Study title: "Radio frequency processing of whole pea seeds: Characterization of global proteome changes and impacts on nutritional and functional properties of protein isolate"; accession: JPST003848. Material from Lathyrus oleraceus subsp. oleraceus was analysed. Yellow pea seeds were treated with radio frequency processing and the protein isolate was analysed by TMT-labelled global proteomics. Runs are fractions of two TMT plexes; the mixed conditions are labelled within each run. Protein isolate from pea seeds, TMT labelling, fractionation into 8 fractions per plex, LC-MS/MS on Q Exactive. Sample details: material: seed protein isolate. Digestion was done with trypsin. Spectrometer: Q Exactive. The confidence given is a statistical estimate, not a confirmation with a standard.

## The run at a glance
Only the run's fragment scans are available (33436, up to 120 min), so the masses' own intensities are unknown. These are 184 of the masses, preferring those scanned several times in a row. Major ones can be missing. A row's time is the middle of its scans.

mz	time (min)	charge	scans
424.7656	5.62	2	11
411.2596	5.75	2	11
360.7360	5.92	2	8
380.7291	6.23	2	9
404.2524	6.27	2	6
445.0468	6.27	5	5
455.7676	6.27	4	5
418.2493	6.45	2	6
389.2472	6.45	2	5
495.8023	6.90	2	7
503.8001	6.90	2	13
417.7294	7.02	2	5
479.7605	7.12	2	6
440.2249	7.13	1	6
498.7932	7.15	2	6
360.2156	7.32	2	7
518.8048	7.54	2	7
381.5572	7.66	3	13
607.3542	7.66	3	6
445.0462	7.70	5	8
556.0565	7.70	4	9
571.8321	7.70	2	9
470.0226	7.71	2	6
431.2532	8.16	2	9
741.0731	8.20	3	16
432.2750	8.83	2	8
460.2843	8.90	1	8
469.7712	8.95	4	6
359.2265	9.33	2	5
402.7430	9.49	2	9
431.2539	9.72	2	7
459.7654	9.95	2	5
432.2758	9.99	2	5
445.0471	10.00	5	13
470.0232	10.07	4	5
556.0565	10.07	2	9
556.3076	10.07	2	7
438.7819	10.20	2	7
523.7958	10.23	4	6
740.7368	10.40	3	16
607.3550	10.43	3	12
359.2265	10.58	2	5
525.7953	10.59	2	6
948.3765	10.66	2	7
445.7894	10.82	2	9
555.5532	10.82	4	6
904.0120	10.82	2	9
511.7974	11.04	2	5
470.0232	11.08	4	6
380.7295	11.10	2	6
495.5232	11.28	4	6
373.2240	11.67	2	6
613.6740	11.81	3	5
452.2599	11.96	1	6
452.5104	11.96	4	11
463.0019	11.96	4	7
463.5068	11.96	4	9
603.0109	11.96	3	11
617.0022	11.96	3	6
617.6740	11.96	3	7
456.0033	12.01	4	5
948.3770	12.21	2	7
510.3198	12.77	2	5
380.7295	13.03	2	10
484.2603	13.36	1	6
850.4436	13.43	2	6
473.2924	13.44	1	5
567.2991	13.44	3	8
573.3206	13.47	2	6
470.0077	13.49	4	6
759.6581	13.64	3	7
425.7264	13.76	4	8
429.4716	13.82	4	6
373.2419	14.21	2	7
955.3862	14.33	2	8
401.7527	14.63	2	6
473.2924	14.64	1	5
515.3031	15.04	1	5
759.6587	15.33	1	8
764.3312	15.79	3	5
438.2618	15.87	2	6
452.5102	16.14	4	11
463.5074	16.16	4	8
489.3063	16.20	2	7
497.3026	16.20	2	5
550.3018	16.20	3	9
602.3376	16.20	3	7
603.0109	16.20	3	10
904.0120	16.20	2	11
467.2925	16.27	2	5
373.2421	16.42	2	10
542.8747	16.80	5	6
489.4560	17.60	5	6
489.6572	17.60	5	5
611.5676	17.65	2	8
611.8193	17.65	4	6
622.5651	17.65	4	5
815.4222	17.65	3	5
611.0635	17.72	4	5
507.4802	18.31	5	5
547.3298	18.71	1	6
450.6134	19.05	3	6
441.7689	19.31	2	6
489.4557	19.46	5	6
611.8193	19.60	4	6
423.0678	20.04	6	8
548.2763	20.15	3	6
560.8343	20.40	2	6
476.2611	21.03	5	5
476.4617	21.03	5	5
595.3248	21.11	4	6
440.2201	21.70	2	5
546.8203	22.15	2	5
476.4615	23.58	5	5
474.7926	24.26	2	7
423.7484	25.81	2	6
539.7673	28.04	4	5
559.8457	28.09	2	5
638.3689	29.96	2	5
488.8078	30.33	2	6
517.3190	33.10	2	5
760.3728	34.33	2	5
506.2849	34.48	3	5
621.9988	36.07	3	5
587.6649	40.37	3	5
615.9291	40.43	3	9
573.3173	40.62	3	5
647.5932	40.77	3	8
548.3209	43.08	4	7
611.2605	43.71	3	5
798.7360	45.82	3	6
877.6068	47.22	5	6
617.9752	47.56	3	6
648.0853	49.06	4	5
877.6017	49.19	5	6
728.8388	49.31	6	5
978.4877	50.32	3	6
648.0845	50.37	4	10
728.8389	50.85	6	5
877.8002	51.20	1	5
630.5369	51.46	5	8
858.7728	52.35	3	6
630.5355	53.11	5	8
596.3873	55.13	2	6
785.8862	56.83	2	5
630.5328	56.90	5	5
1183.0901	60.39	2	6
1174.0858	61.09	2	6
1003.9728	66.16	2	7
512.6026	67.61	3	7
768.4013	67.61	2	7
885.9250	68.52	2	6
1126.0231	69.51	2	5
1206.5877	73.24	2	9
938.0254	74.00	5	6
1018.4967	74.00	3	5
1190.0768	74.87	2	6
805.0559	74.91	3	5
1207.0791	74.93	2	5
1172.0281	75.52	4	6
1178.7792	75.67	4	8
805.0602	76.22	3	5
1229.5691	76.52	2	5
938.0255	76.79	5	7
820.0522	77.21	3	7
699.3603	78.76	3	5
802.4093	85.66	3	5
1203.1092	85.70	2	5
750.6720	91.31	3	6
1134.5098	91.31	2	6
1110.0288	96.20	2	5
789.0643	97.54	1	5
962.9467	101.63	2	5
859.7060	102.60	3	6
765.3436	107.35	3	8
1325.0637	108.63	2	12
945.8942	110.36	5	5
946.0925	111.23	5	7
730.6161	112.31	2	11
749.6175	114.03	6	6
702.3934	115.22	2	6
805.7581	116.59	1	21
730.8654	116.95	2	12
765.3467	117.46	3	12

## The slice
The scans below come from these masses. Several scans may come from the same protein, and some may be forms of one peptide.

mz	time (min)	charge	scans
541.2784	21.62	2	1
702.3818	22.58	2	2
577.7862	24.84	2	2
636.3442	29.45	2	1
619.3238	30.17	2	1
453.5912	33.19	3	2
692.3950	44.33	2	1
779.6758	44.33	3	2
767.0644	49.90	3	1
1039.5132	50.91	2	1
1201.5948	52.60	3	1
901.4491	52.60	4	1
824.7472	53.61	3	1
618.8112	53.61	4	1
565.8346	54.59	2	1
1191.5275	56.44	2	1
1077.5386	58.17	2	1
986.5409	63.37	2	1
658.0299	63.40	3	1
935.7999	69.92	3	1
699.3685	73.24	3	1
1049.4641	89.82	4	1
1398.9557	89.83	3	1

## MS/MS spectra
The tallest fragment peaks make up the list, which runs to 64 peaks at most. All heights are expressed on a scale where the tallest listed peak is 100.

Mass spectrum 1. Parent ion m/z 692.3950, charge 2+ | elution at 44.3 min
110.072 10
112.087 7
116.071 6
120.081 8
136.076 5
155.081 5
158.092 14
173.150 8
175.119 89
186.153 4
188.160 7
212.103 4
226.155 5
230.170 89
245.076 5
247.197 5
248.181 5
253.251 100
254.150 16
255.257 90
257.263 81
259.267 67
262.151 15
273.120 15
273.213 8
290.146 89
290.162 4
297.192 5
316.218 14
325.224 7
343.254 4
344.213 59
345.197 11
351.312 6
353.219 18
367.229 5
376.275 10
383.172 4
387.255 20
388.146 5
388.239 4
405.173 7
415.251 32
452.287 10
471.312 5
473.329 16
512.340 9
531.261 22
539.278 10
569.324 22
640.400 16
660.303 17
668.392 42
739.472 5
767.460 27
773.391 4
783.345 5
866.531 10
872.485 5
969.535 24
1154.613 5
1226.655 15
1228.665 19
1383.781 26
Fragment annotation:
ion	m/z
y2	290.15
intact tag	230.17
y1	175.12
b1	344.21
b5	668.39
b2	415.25
b6	767.46
p	1383.78
y9	969.54
b4	569.32
a2	387.26
internal PGVV	353.22
internal PGV	254.15
a5	640.40
y2-NH3	273.12
a1	316.22
y1-NH3	158.09
b7	866.53
internal PGVVV	452.29
Imm-R-NH3	112.09
y3	405.17
y3-NH3	388.15
y8	872.49
Rank 1: [TMT6plex]-NAPGVVVIDDR
Probability: 99%
Next best: none close

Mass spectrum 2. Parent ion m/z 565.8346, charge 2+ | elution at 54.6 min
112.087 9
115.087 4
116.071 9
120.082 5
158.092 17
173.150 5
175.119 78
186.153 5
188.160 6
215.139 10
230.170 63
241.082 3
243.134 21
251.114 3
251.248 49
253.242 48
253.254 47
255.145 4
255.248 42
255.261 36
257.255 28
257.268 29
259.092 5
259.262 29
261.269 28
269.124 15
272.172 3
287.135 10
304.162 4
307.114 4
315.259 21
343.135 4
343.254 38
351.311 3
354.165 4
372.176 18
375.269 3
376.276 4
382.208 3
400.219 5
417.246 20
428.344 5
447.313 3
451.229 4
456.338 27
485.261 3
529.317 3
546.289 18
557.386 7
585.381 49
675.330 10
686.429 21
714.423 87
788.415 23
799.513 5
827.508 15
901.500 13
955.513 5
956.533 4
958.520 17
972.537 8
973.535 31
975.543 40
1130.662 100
Fragment annotation:
ion	m/z
p	1130.66
b4	714.42
y1	175.12
intact tag	230.17
b3	585.38
b1	343.25
b2	456.34
y6	788.42
a1	315.26
a4	686.43
y3	417.25
y4	546.29
internal LEE	372.18
y1-NH3	158.09
b5	827.51
y2-NH3	287.14
y5	675.33
Imm-R-NH3	112.09
a3	557.39
a2	428.34
y3-NH3	400.22
a5	799.51
y2	304.16
internal LEE-H2O	354.17
internal LEEL	485.26
Rank 1: [TMT6plex]-LLEELER
Probability: 90%
Next best: none close

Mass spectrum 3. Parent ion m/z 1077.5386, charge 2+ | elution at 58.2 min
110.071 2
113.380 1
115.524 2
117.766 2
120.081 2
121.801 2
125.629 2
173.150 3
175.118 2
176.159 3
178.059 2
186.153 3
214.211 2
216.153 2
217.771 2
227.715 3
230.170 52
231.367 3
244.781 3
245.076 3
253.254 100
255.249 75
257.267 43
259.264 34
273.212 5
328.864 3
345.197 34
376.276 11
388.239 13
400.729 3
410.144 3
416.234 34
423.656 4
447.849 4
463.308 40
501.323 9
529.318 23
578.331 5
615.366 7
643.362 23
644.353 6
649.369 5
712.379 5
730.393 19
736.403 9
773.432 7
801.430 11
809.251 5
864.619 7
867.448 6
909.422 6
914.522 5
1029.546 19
Fragment annotation:
ion	m/z
intact tag	230.17
y2	463.31
b1	345.20
b2	416.23
b4	643.36
b3	529.32
b8	1029.55
b5	730.39
a2	388.24
b6	801.43
y1	376.28
y5	736.40
a3	501.32
a6	773.43
a4	615.37
y6	867.45
y4	649.37
b5-H2O	712.38
b7	914.52
y3	578.33
Rank 1: [TMT6plex]-DALNSALDEEMSADSK[TMT6plex]
Probability: 99%
Next best: none close

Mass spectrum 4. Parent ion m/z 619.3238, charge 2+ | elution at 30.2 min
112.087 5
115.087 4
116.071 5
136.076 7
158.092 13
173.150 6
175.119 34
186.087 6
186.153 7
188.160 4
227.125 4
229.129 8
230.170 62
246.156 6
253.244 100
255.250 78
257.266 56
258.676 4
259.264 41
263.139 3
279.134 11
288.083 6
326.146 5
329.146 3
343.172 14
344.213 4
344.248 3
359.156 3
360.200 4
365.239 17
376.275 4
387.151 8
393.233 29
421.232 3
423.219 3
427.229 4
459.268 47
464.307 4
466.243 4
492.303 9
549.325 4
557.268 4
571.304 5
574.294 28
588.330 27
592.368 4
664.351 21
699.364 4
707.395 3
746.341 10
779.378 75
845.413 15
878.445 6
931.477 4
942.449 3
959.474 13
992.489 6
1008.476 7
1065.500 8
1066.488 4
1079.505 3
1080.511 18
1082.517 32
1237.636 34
Fragment annotation:
ion	m/z
b5	779.38
intact tag	230.17
y4	459.27
y1	175.12
p	1237.64
b1	393.23
y5	574.29
b4	664.35
a1	365.24
y8	845.41
y3-NH3	343.17
y1-NH3	158.09
y7	746.34
b2	492.30
y2-NH3	229.13
internal VGDD	387.15
Imm-Y	136.08
internal GDD	288.08
b7	992.49
y2	246.16
b6	878.45
Imm-R-NH3	112.09
a2	464.31
b3	549.33
y5-NH3	557.27
y3	360.20
internal DVN	329.15
Rank 1: [TMT6plex]-YVGDDVNAR
Probability: 99%
Next best: none close

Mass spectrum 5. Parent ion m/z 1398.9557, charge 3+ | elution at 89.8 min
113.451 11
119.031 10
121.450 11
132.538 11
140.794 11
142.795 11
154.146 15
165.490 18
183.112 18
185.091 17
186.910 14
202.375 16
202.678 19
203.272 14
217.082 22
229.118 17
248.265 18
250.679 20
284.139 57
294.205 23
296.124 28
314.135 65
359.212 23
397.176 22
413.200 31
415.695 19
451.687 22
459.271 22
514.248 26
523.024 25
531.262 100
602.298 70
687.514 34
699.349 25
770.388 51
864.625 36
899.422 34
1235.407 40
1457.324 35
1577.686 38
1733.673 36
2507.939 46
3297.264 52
Fragment annotation:
ion	m/z
b3	531.26
b4	602.30
internal EPS	314.14
b6	770.39
b7	899.42
internal PSEV	413.20
internal EPS-H2O	296.12
b5	699.35
b1	359.21
y2-H2O	217.08
Rank 1: [TMT6plex]-EGDAPAEGAADSNESEGTVTEVFEPSEVIAENDPWTTD
Probability: 60%
Next best: another sequence or form (prob. 40%)

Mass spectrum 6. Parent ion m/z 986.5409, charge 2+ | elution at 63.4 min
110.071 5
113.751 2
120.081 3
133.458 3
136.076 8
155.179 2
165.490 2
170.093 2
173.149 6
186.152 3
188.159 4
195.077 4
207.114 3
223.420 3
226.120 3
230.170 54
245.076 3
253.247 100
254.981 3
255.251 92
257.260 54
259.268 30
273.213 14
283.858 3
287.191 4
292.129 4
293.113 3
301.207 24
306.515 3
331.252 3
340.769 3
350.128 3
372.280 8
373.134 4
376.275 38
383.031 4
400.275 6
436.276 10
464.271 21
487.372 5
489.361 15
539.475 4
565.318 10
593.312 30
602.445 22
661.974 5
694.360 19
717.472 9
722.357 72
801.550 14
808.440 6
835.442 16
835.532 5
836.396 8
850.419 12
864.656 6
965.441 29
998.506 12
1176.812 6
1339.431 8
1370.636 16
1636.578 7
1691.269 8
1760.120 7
Fragment annotation:
ion	m/z
b4	722.36
intact tag	230.17
y1	376.28
b3	593.31
b1	301.21
y3	602.45
b2	464.27
a4	694.36
b5	835.44
b9	1370.64
y2	489.36
a1	273.21
b6	998.51
a3	565.32
a2	436.28
y4	717.47
Imm-Y	136.08
internal QED	373.13
Rank 1: [TMT6plex]-AYEEIYQEDLIK[TMT6plex]
Probability: 99%
Next best: none close

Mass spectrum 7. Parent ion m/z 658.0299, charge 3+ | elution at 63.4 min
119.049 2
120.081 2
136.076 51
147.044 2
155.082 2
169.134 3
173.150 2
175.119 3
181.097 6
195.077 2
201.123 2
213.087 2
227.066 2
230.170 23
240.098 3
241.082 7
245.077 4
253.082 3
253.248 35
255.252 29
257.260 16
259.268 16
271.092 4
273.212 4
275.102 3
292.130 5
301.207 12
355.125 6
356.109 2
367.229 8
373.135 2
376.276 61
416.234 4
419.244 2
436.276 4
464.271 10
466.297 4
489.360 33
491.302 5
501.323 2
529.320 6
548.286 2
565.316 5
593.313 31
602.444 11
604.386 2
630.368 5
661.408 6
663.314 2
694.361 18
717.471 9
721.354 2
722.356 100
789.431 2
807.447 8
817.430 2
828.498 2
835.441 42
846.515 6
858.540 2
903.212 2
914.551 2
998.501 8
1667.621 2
Same neutral mass as scan 6, in a different charge state and at about the same time. The peaks in common include that scan's b3, b4, b5, b6, y1, y2, y3 and y4.
Fragment annotation:
ion	m/z
b4	722.36
y1	376.28
Imm-Y	136.08
b5	835.44
y2	489.36
b3	593.31
intact tag	230.17
a4	694.36
b1	301.21
y3	602.44
b2	464.27
y4	717.47
b6	998.50
a5	807.45
y5	846.52
internal QED-H2O	355.13
a3	565.32
internal YQ	292.13
internal ED	245.08
a2	436.28
a1	273.21
internal QED	373.14
b5-H2O	817.43
internal ED-H2O	227.07
y5-H2O	828.50
Rank 1: [TMT6plex]-AYEEIYQEDLIK[TMT6plex]
Probability: 99%
Next best: none close

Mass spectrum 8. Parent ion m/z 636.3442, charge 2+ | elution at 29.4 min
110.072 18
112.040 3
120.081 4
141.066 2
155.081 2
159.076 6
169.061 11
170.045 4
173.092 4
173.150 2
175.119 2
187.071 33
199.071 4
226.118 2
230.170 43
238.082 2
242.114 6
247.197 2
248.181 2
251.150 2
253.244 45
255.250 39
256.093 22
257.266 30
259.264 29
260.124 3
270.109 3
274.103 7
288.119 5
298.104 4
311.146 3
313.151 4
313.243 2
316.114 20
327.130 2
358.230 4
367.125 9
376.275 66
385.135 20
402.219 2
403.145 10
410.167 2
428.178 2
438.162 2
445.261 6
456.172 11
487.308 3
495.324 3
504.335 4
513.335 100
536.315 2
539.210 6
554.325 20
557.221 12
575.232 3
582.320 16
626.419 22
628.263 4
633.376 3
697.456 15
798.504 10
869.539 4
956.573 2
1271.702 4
Fragment annotation:
ion	m/z
y2	513.34
y1	376.28
intact tag	230.17
b2	187.07
internal GES-H2O	256.09
y3	626.42
b3	316.11
b4-H2O	385.14
Imm-H	110.07
y4	697.46
b6-H2O	557.22
b2-H2O	169.06
b5-H2O	456.17
y5	798.50
b4	403.15
internal GES	274.10
a2	159.08
internal SAT-H2O	242.11
a3	288.12
internal AT	173.09
y6	869.54
b3-H2O	298.10
b7-H2O	628.26
internal SAT	260.12
b6	575.23
y2-H2O	495.32
internal IH	251.15
y7	956.57
internal AT-H2O	155.08
Rank 1: [Acetyl]-SGESATAIHK[TMT6plex]
Probability: 99%
Next best: none close

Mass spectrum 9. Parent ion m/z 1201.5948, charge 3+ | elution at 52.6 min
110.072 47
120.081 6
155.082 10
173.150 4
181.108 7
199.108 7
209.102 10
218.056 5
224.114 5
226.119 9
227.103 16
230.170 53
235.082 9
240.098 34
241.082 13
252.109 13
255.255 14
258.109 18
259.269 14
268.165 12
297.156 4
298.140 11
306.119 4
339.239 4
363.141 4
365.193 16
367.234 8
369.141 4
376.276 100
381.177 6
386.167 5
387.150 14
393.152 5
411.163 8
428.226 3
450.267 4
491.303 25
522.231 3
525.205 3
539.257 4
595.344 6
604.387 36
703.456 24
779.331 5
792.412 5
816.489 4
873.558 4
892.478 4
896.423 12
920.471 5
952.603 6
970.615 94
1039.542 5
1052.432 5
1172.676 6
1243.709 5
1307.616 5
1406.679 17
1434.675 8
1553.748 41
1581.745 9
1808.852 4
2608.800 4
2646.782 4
Fragment annotation:
ion	m/z
y1	376.28
y7	970.62
intact tag	230.17
Imm-H	110.07
a13	1553.75
y3	604.39
b2-H2O	240.10
y2	491.30
y4	703.46
b2	258.11
a12	1406.68
internal PE	227.10
b3	387.15
b2-NH3	241.08
internal NH	252.11
b7	896.42
internal PGL	268.17
internal PEA	298.14
internal PG	155.08
internal HA	209.10
internal QP	226.12
b13	1581.75
internal HASD	411.16
b12	1434.68
internal PGLV	367.23
internal PE-CO	199.11
internal HA-CO	181.11
y9	1172.68
Imm-F	120.08
y7-H2O	952.60
internal PGLVLD	595.34
internal QEQ	386.17
y10	1243.71
internal NH-CO	224.11
internal PQANQ	539.26
b3-H2O	369.14
y6	873.56
internal PQA	297.16
Rank 1: [Acetyl]-SQEQPQRPQANQFPEATENHASDPGLVLDK[TMT6plex]
Probability: 90%
Next best: none close

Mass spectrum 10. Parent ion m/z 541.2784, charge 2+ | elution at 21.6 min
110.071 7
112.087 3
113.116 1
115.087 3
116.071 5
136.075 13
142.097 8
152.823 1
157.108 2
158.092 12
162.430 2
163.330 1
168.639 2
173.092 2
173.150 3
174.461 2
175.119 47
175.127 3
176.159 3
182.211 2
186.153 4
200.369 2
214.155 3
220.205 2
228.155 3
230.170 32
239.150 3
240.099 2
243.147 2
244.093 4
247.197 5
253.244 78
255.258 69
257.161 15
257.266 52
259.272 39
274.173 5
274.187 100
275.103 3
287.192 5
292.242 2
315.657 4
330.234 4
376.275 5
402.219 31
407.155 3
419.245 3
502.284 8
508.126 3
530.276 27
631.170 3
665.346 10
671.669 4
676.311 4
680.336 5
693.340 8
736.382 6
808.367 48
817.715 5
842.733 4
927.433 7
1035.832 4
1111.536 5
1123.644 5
Fragment annotation:
ion	m/z
y2	274.19
b5	808.37
y1	175.12
intact tag	230.17
b2	402.22
b3	530.28
y2-NH3	257.16
Imm-Y	136.08
y1-NH3	158.09
a4	665.35
b4	693.34
a3	502.28
b1	287.19
y5	680.34
b4-NH3	676.31
internal DQ	244.09
internal DQY	407.16
Imm-R-NH3	112.09
y1-H2O	157.11
Rank 1: [TMT6plex]-GDQYDVR
Probability: 98%
Next best: none close

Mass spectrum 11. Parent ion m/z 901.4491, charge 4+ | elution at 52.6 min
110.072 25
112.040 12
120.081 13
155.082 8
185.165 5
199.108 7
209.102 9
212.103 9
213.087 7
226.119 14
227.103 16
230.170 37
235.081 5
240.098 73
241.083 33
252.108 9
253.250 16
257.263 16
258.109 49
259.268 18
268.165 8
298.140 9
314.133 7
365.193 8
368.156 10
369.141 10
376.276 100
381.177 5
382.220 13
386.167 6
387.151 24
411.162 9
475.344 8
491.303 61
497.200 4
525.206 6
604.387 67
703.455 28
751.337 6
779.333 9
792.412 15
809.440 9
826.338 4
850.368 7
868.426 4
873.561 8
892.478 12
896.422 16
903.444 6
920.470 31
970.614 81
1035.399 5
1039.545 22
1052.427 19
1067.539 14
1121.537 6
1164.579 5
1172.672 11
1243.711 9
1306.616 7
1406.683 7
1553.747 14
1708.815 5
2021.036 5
The same neutral mass as scan 9, at another charge and at about the same time. The peaks in common include that scan's y1, y2, y3, y4, y6, y7, y9 and y10.
Fragment annotation:
ion	m/z
y1	376.28
y7	970.61
b2-H2O	240.10
y3	604.39
y2	491.30
b2	258.11
intact tag	230.17
b2-NH3	241.08
y4	703.46
Imm-H	110.07
b3	387.15
internal PE	227.10
b7	896.42
internal QP	226.12
Imm-F	120.08
internal PQR	382.22
y9	1172.67
b3-H2O	369.14
internal QEQ-H2O	368.16
internal PEA	298.14
internal NH	252.11
internal HA	209.10
internal HASD	411.16
y10	1243.71
internal PG	155.08
y6	873.56
internal PGL	268.17
internal PE-CO	199.11
b11	1306.62
internal DP	213.09
internal QEQ	386.17
b9	1121.54
a7	868.43
b4-H2O	497.20
Rank 1: [Acetyl]-SQEQPQRPQANQFPEATENHASDPGLVLDK[TMT6plex]
Probability: 90%
Next best: none close

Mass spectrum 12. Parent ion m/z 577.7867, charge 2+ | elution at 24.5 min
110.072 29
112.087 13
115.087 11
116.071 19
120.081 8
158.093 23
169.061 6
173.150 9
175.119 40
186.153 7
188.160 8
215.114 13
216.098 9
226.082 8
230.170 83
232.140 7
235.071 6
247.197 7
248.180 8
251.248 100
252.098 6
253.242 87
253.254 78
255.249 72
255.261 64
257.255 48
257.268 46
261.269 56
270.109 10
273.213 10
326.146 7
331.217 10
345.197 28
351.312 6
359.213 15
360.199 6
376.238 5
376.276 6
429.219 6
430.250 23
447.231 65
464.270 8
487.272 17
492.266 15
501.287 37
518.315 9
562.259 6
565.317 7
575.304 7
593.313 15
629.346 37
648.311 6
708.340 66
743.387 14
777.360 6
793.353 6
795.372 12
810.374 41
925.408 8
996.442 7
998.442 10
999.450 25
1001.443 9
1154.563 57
Fragment annotation:
ion	m/z
intact tag	230.17
b4	708.34
y4	447.23
p	1154.56
y7	810.37
y1	175.12
b1	345.20
y1-NH3	158.09
b2	492.27
b3	593.31
Imm-R-NH3	112.09
y2-NH3	215.11
b5	795.37
Imm-F	120.08
a2	464.27
b3-H2O	575.30
y2	232.14
a3	565.32
b5-H2O	777.36
y3	360.20
y4-H2O	429.22
y7-NH3	793.35
y5	562.26
Rank 1: [TMT6plex]-DFTDSQGR
Probability: 99%
Next best: none close

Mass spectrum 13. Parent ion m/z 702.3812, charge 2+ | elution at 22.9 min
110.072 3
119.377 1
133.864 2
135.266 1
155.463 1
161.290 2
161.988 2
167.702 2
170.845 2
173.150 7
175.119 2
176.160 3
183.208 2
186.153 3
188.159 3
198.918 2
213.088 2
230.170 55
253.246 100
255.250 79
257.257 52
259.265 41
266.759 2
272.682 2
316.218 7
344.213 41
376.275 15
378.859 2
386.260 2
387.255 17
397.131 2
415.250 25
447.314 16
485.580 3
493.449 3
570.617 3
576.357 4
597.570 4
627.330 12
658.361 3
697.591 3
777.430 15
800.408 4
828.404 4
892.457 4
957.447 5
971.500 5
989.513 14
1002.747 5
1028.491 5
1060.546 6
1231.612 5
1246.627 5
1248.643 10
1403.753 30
Fragment annotation:
ion	m/z
intact tag	230.17
b1	344.21
p	1403.75
b2	415.25
a2	387.26
y2	447.31
y5	777.43
y1	376.28
y7	989.51
b4	627.33
a1	316.22
y8	1060.55
b8	1028.49
y7-H2O	971.50
b7	957.45
y3	576.36
a6	800.41
y6	892.46
b6	828.40
Rank 1: [TMT6plex]-NAPDSNEAK[TMT6plex]
Probability: 99%
Next best: none close

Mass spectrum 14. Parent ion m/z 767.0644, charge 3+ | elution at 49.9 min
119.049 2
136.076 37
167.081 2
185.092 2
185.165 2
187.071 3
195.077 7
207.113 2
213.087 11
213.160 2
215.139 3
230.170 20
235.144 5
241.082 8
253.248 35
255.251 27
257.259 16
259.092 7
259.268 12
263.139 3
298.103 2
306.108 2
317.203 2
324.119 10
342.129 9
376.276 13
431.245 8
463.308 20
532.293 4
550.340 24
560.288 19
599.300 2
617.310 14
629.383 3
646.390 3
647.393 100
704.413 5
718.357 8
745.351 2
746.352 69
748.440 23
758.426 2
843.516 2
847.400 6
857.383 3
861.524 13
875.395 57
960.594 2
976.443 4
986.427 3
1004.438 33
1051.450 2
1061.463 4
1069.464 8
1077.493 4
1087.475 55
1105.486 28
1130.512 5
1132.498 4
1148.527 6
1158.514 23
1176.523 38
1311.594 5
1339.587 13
Fragment annotation:
ion	m/z
y4	647.39
b5	746.35
b6	875.40
b8-H2O	1087.48
b9	1176.52
Imm-Y	136.08
b7	1004.44
b8	1105.49
y3	550.34
b9-H2O	1158.51
y5	748.44
intact tag	230.17
y2	463.31
b3	560.29
b4	617.31
y6	861.52
y1	376.28
b10	1339.59
b2	431.25
a5	718.36
internal EE-H2O	241.08
internal EE	259.09
a9	1148.53
a6	847.40
a10	1311.59
internal YV-CO	235.14
a7	976.44
a8	1077.49
a3	532.29
b7-H2O	986.43
b6-H2O	857.38
internal LT	215.14
internal EG	187.07
y4-H2O	629.38
internal YV	263.14
internal VL	213.16
internal PS	185.09
internal PS-H2O	167.08
b4-H2O	599.30
y6-H2O	843.52
internal VL-CO	185.17
y7	960.59
b1	317.20
Rank 1: [TMT6plex]-SNEGEEETAYVLTPSSK[TMT6plex]
Probability: 95%
Next best: none close

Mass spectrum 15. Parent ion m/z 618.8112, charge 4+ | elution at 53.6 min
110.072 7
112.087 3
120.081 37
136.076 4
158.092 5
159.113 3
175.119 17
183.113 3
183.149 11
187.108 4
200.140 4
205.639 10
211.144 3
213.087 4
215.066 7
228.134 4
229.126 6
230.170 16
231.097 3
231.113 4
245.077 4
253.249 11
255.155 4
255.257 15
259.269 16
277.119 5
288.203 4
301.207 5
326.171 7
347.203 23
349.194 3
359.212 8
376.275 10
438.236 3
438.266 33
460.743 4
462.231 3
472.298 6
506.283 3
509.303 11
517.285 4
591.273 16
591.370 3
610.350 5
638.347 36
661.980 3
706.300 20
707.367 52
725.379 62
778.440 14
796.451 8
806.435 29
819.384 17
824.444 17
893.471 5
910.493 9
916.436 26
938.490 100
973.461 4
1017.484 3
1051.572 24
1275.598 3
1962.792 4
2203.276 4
Fragment annotation:
ion	m/z
b7	938.49
b5	725.38
b5-H2O	707.37
Imm-F	120.08
b4	638.35
b2	438.27
b6-H2O	806.44
y8	916.44
b8	1051.57
y3	347.20
y6	706.30
y1	175.12
y7	819.38
b6	824.44
intact tag	230.17
y5	591.27
b3	509.30
internal PL-CO	183.15
a7	910.49
a6	796.45
Imm-H	110.07
internal PLD	326.17
y2-NH3	229.13
y1-NH3	158.09
internal FE	277.12
a4	610.35
b1	301.21
b8-H2O^2+	517.29
internal ET-H2O	213.09
y17-H2O^2+	973.46
b7-H2O^2+	460.74
internal NL-CO	200.14
internal SV	187.11
internal DE	245.08
internal NL	228.13
b3^2+	255.16
internal ET	231.10
Imm-R-NH3	112.09
internal SV-CO	159.11
internal PL	211.14
y4	462.23
y9	1017.48
Rank 1: [TMT6plex]-AHAESVNLQFETPLDEDTAR
Probability: 99%
Next best: none close

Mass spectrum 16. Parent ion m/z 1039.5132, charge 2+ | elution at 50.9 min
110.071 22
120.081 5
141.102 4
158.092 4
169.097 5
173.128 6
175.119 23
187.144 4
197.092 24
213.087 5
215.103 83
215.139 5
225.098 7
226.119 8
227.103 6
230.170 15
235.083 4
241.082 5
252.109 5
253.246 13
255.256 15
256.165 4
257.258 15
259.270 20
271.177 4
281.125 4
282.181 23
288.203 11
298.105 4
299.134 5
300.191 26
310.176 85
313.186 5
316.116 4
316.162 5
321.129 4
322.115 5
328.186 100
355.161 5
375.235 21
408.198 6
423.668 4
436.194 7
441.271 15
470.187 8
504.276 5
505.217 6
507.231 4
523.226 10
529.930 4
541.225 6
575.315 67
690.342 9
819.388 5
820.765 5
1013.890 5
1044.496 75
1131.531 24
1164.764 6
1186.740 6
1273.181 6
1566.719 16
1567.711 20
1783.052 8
Fragment annotation:
ion	m/z
b3	328.19
b3-H2O	310.18
b2	215.10
y9	1044.50
y5	575.32
a3	300.19
b2-H2O	197.09
y10	1131.53
y1	175.12
internal IAP	282.18
Imm-H	110.07
y3	375.24
y14 M+1	1567.71
y14	1566.72
b4	441.27
y2	288.20
internal PSNHS	523.23
y6	690.34
internal PQ	226.12
internal PQED	470.19
internal HS	225.10
internal PSNH	436.19
internal PQEDA	541.23
internal PSN	299.13
y4	504.28
internal NH	252.11
y7	819.39
internal TL	215.14
internal PQE	355.16
internal AP	169.10
internal PSN-H2O	281.13
y1-NH3	158.09
internal TL-CO	187.14
internal AP-CO	141.10
y2-NH3	271.18
internal EDA-H2O	298.11
internal EDA	316.12
Rank 1: [Acetyl]-ATLIAPSNHSPQEDAESLR
Probability: 99%
Next best: none close

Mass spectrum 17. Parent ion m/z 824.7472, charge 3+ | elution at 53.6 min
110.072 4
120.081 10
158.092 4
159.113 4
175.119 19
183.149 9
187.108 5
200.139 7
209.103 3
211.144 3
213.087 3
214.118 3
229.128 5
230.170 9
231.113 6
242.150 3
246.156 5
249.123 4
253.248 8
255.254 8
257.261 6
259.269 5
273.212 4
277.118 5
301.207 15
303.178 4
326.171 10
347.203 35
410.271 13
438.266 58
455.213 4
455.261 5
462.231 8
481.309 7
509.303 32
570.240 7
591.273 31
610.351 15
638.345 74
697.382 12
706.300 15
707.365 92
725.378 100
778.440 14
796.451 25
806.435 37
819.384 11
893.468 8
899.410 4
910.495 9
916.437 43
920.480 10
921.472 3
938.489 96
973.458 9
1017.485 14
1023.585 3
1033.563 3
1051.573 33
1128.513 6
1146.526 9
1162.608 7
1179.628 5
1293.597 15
The same neutral mass as scan 15, at another charge and at about the same time. The peaks in common include that scan's y1, y3, y4, y5, y6, y7, y8 and y9.
Fragment annotation:
ion	m/z
b5	725.38
b7	938.49
b5-H2O	707.37
b4	638.35
b2	438.27
y8	916.44
b6-H2O	806.44
y3	347.20
b8	1051.57
b3	509.30
y5	591.27
y1	175.12
b1	301.21
a4	610.35
y6	706.30
y11	1293.60
y9	1017.49
a2	410.27
a5	697.38
y7	819.38
b7-H2O	920.48
Imm-F	120.08
internal PLD	326.17
intact tag	230.17
y17-H2O^2+	973.46
internal PL-CO	183.15
a7	910.50
y10	1146.53
y4	462.23
internal PLDED	570.24
b9-NH3	1162.61
a3	481.31
y10-H2O	1128.51
internal FE	277.12
internal SV	187.11
y2	246.16
internal VNLQ	455.26
b9	1179.63
y2-NH3	229.13
internal SV-CO	159.11
internal FE-CO	249.12
internal PLDE	455.21
y1-NH3	158.09
a1	273.21
y8-NH3	899.41
Imm-H	110.07
internal PL	211.14
internal LQ	242.15
b8-H2O	1033.56
internal HA	209.10
a8	1023.59
internal VN	214.12
Rank 1: [TMT6plex]-AHAESVNLQFETPLDEDTAR
Probability: 99%
Next best: none close

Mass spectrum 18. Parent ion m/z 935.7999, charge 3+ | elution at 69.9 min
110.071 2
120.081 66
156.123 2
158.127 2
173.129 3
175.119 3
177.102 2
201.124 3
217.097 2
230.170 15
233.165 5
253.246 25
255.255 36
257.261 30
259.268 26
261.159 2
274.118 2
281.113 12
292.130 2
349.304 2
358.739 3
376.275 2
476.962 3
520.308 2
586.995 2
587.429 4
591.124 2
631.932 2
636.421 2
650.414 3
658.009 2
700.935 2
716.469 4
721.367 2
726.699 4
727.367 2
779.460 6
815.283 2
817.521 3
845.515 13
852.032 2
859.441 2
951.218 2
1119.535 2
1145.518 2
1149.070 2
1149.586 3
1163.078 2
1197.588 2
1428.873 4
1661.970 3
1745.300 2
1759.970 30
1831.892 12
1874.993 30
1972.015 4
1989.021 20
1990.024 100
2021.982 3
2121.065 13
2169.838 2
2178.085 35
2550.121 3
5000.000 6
Fragment annotation:
ion	m/z
b11	1990.02
Imm-F	120.08
b13	2178.09
b9	1759.97
b10	1874.99
intact tag	230.17
b12	2121.07
b3	845.52
y2	281.11
b7^2+	779.46
internal LF-CO	233.17
b2	716.47
b11-H2O	1972.02
b6	1428.87
b1	587.43
b2^2+	358.74
internal SL-CO	173.13
internal SL	201.12
b5^2+	650.41
a3	817.52
internal GFS	292.13
internal GFS-H2O	274.12
b14^2+	1163.08
b15-H2O^2+	1197.59
internal LF	261.16
Rank 1: [TMT6plex]-K[TMT6plex]EEPK[TMT6plex]EESDDDMGFSLFD
Probability: 99%
Next best: none close

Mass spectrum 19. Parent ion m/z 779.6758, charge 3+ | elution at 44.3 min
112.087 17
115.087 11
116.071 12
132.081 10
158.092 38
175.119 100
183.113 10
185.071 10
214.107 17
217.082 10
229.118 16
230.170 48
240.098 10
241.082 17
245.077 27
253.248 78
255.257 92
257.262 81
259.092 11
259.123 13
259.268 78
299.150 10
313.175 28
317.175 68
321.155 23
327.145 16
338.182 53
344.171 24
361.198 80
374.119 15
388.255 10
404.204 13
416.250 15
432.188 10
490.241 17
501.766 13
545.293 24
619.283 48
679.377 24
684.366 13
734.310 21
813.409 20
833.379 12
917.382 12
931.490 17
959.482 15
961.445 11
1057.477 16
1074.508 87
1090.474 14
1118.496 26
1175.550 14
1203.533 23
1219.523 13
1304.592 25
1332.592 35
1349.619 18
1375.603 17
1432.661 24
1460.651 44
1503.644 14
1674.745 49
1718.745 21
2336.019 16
Fragment annotation: nothing assigned
Rank 1: no reliable match

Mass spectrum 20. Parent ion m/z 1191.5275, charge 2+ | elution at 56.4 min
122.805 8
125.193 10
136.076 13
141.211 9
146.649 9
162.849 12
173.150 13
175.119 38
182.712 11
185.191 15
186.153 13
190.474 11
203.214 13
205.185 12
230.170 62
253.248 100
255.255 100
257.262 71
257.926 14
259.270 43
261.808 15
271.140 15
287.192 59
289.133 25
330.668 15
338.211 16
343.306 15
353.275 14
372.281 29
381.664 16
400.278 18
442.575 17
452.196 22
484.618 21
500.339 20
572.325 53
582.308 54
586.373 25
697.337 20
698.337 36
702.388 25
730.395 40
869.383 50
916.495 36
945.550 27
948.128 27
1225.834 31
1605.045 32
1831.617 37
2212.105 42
Fragment annotation:
ion	m/z
intact tag	230.17
b1	287.19
y4	582.31
b4	572.33
y7	869.38
b6	730.40
y1	175.12
b8	916.50
a2	372.28
y2-NH3	289.13
y3-NH3	452.20
y5	697.34
b2	400.28
Imm-Y	136.08
Rank 1: [TMT6plex]-GIGDGTVSYGM[Oxidation]DDGDDIYMR
Probability: 90%
Next best: none close

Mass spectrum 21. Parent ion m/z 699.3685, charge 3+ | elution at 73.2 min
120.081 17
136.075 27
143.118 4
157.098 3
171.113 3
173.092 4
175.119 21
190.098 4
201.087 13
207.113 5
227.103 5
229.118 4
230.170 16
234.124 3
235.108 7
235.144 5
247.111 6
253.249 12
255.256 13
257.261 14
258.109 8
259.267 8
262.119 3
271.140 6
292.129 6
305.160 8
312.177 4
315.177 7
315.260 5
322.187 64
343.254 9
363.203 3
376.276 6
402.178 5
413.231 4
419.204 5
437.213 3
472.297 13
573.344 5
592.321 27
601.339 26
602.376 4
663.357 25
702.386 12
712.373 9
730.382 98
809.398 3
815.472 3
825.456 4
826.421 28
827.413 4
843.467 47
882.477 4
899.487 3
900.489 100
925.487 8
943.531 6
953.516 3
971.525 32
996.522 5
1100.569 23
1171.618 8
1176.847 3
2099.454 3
Fragment annotation:
ion	m/z
b6	900.49
b4	730.38
y2	322.19
b5	843.47
b7	971.53
y7	826.42
Imm-Y	136.08
y5	592.32
b3	601.34
y6	663.36
b8	1100.57
y1	175.12
Imm-F	120.08
intact tag	230.17
b2	472.30
internal AE	201.09
a4	702.39
b1	343.25
b4-H2O	712.37
internal GAE	258.11
y2-NH3	305.16
y8	925.49
internal YA	235.11
a7	943.53
internal YAG	292.13
internal GVN	271.14
y9	996.52
y3-NH3	419.20
internal YA-CO	207.11
a3	573.34
a1	315.26
b6-H2O	882.48
internal LG-CO	143.12
internal AE-CO	173.09
b5-H2O	825.46
internal LG	171.11
internal NF-CO	234.12
b7-H2O	953.52
internal GV	157.10
internal NF	262.12
y7-NH3	809.40
a5	815.47
Rank 1: [TMT6plex]-IEEELGAEAVYAGVNFR
Probability: 99%
Next best: none close

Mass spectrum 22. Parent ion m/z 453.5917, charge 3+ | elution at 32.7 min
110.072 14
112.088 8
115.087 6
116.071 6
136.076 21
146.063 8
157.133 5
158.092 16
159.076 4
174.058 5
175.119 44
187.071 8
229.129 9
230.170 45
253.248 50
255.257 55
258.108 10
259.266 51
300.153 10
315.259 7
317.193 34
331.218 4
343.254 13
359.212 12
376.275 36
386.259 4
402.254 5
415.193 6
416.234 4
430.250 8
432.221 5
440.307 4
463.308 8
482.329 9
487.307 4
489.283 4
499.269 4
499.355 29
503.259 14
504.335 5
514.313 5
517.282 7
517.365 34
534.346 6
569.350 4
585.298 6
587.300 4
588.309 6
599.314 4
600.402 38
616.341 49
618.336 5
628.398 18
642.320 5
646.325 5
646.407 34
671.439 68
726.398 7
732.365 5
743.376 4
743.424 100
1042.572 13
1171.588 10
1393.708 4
Fragment annotation: nothing assigned
Rank 1: no peptide assigned

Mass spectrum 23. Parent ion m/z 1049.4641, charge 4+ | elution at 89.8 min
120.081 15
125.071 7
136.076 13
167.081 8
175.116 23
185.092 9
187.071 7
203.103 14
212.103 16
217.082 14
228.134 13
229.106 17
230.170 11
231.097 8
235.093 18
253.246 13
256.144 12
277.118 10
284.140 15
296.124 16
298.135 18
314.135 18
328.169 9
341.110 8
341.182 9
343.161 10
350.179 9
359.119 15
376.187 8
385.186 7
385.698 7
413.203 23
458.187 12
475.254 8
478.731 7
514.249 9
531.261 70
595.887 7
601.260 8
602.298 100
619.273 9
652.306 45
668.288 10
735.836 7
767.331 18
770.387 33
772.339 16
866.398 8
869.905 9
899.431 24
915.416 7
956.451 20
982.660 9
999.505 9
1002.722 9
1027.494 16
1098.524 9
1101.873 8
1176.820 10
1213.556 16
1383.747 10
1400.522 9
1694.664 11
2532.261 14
Fragment annotation:
ion	m/z
b4	602.30
b3	531.26
b6	770.39
b7	899.43
internal PSEV	413.20
b8	956.45
internal EPS	314.14
y2	235.09
b9	1027.49
b11	1213.56
internal EPS-H2O	296.12
internal END	359.12
Imm-F	120.08
y2-H2O	217.08
intact tag	230.17
b10	1098.52
y5	619.27
internal EVF	376.19
internal END-H2O	341.11
y5-H2O	601.26
internal PWT	385.19
Rank 1: [TMT6plex]-EGDAPAEGAADSNESEGTVTEVFEPSEVIAENDPWTTD
Probability: 90%
Next best: none close

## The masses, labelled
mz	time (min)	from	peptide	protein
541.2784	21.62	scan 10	[TMT6plex]-GDQYDVR	Imidazole glycerol phosphate synthase hisHF (A0A9D4WXC4)
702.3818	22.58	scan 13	[TMT6plex]-NAPDSNEAK[TMT6plex]	Histidine kinase/HSP90-like ATPase domain-containing protein (A0A9D4YFN9)
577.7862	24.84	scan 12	[TMT6plex]-DFTDSQGR	Imidazole glycerol phosphate synthase hisHF (A0A9D4WXC4)
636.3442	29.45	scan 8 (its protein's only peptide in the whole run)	[Acetyl]-SGESATAIHK[TMT6plex]	CCHC-type domain-containing protein (A0A9D4WBE7) (rests on one peptide)
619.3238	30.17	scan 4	[TMT6plex]-YVGDDVNAR	Annexin (A0A9D4XMD3)
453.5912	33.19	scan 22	unassigned	-
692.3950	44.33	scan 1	[TMT6plex]-NAPGVVVIDDR	aspartate-semialdehyde dehydrogenase (A0A9D4VFF3)
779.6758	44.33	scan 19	unassigned	-
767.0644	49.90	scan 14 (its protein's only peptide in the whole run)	[TMT6plex]-SNEGEEETAYVLTPSSK[TMT6plex]	HMM1 (rests on one peptide)
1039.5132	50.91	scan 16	[Acetyl]-ATLIAPSNHSPQEDAESLR	Annexin (A0A9D4XMD3)
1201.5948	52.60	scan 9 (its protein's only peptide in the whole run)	[Acetyl]-SQEQPQRPQANQFPEATENHASDPGLVLDK[TMT6plex]	SMP domain-containing protein (A0A9D4W4V1) (rests on one peptide)
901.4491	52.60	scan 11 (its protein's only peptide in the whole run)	[Acetyl]-SQEQPQRPQANQFPEATENHASDPGLVLDK[TMT6plex]	SMP domain-containing protein (A0A9D4W4V1) (rests on one peptide)
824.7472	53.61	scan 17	[TMT6plex]-AHAESVNLQFETPLDEDTAR	aspartate-semialdehyde dehydrogenase (A0A9D4VFF3)
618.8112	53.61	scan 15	[TMT6plex]-AHAESVNLQFETPLDEDTAR	aspartate-semialdehyde dehydrogenase (A0A9D4VFF3)
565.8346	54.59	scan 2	[TMT6plex]-LLEELER	Ubiquitin-conjugating enzyme E2 variant 1D (A0A9D4W764)
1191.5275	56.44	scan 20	[TMT6plex]-GIGDGTVSYGM[Oxidation]DDGDDIYMR	Ubiquitin-conjugating enzyme E2 variant 1D (A0A9D4W764)
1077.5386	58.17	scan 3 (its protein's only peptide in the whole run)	[TMT6plex]-DALNSALDEEMSADSK[TMT6plex]	Pyruvate dehydrogenase E1 component subunit beta (A0A9D5B6B2) (rests on one peptide)
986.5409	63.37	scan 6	[TMT6plex]-AYEEIYQEDLIK[TMT6plex]	Annexin (A0A9D4XMD3)
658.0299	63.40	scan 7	[TMT6plex]-AYEEIYQEDLIK[TMT6plex]	Annexin (A0A9D4XMD3)
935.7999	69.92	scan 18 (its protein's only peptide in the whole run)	[TMT6plex]-K[TMT6plex]EEPK[TMT6plex]EESDDDMGFSLFD	60S acidic ribosomal protein P1 (A0A9D4XNN1) (rests on one peptide)
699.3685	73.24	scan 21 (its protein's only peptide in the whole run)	[TMT6plex]-IEEELGAEAVYAGVNFR	phosphopyruvate hydratase (A0A9D4XT24) (rests on one peptide)
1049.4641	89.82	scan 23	[TMT6plex]-EGDAPAEGAADSNESEGTVTEVFEPSEVIAENDPWTTD	Histidine kinase/HSP90-like ATPase domain-containing protein (A0A9D4YFN9)
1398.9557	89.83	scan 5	[TMT6plex]-EGDAPAEGAADSNESEGTVTEVFEPSEVIAENDPWTTD (uncertain)	Histidine kinase/HSP90-like ATPase domain-containing protein (A0A9D4YFN9), if the peptide is right

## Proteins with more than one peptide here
- Scans 1, 15 and 17: 2 peptides of aspartate-semialdehyde dehydrogenase (KIW84_070154, A0A9D4VFF3). These scans cover residues 284-303 and 308-318 of its 377 residues.
- Scans 2 and 20: 2 peptides of Ubiquitin-conjugating enzyme E2 variant 1D (KIW84_062282, A0A9D4W764). These scans cover residues 18-24 and 28-47 of its 148 residues.
- Scans 4, 6, 7 and 16: 3 peptides of Annexin (KIW84_044884, A0A9D4XMD3). These scans cover residues 2-20, 51-62 and 156-164 of its 313 residues.
- Scans 10 and 12: 2 peptides of Imidazole glycerol phosphate synthase hisHF (KIW84_054929, A0A9D4WXC4). These scans cover residues 291-297 and 367-374 of its 580 residues.
- Scans 13 and 23: 2 peptides of Histidine kinase/HSP90-like ATPase domain-containing protein (KIW84_022757, A0A9D4YFN9). These scans cover residues 704-712 and 758-795 of its 795 residues. Scan 5 may belong here too.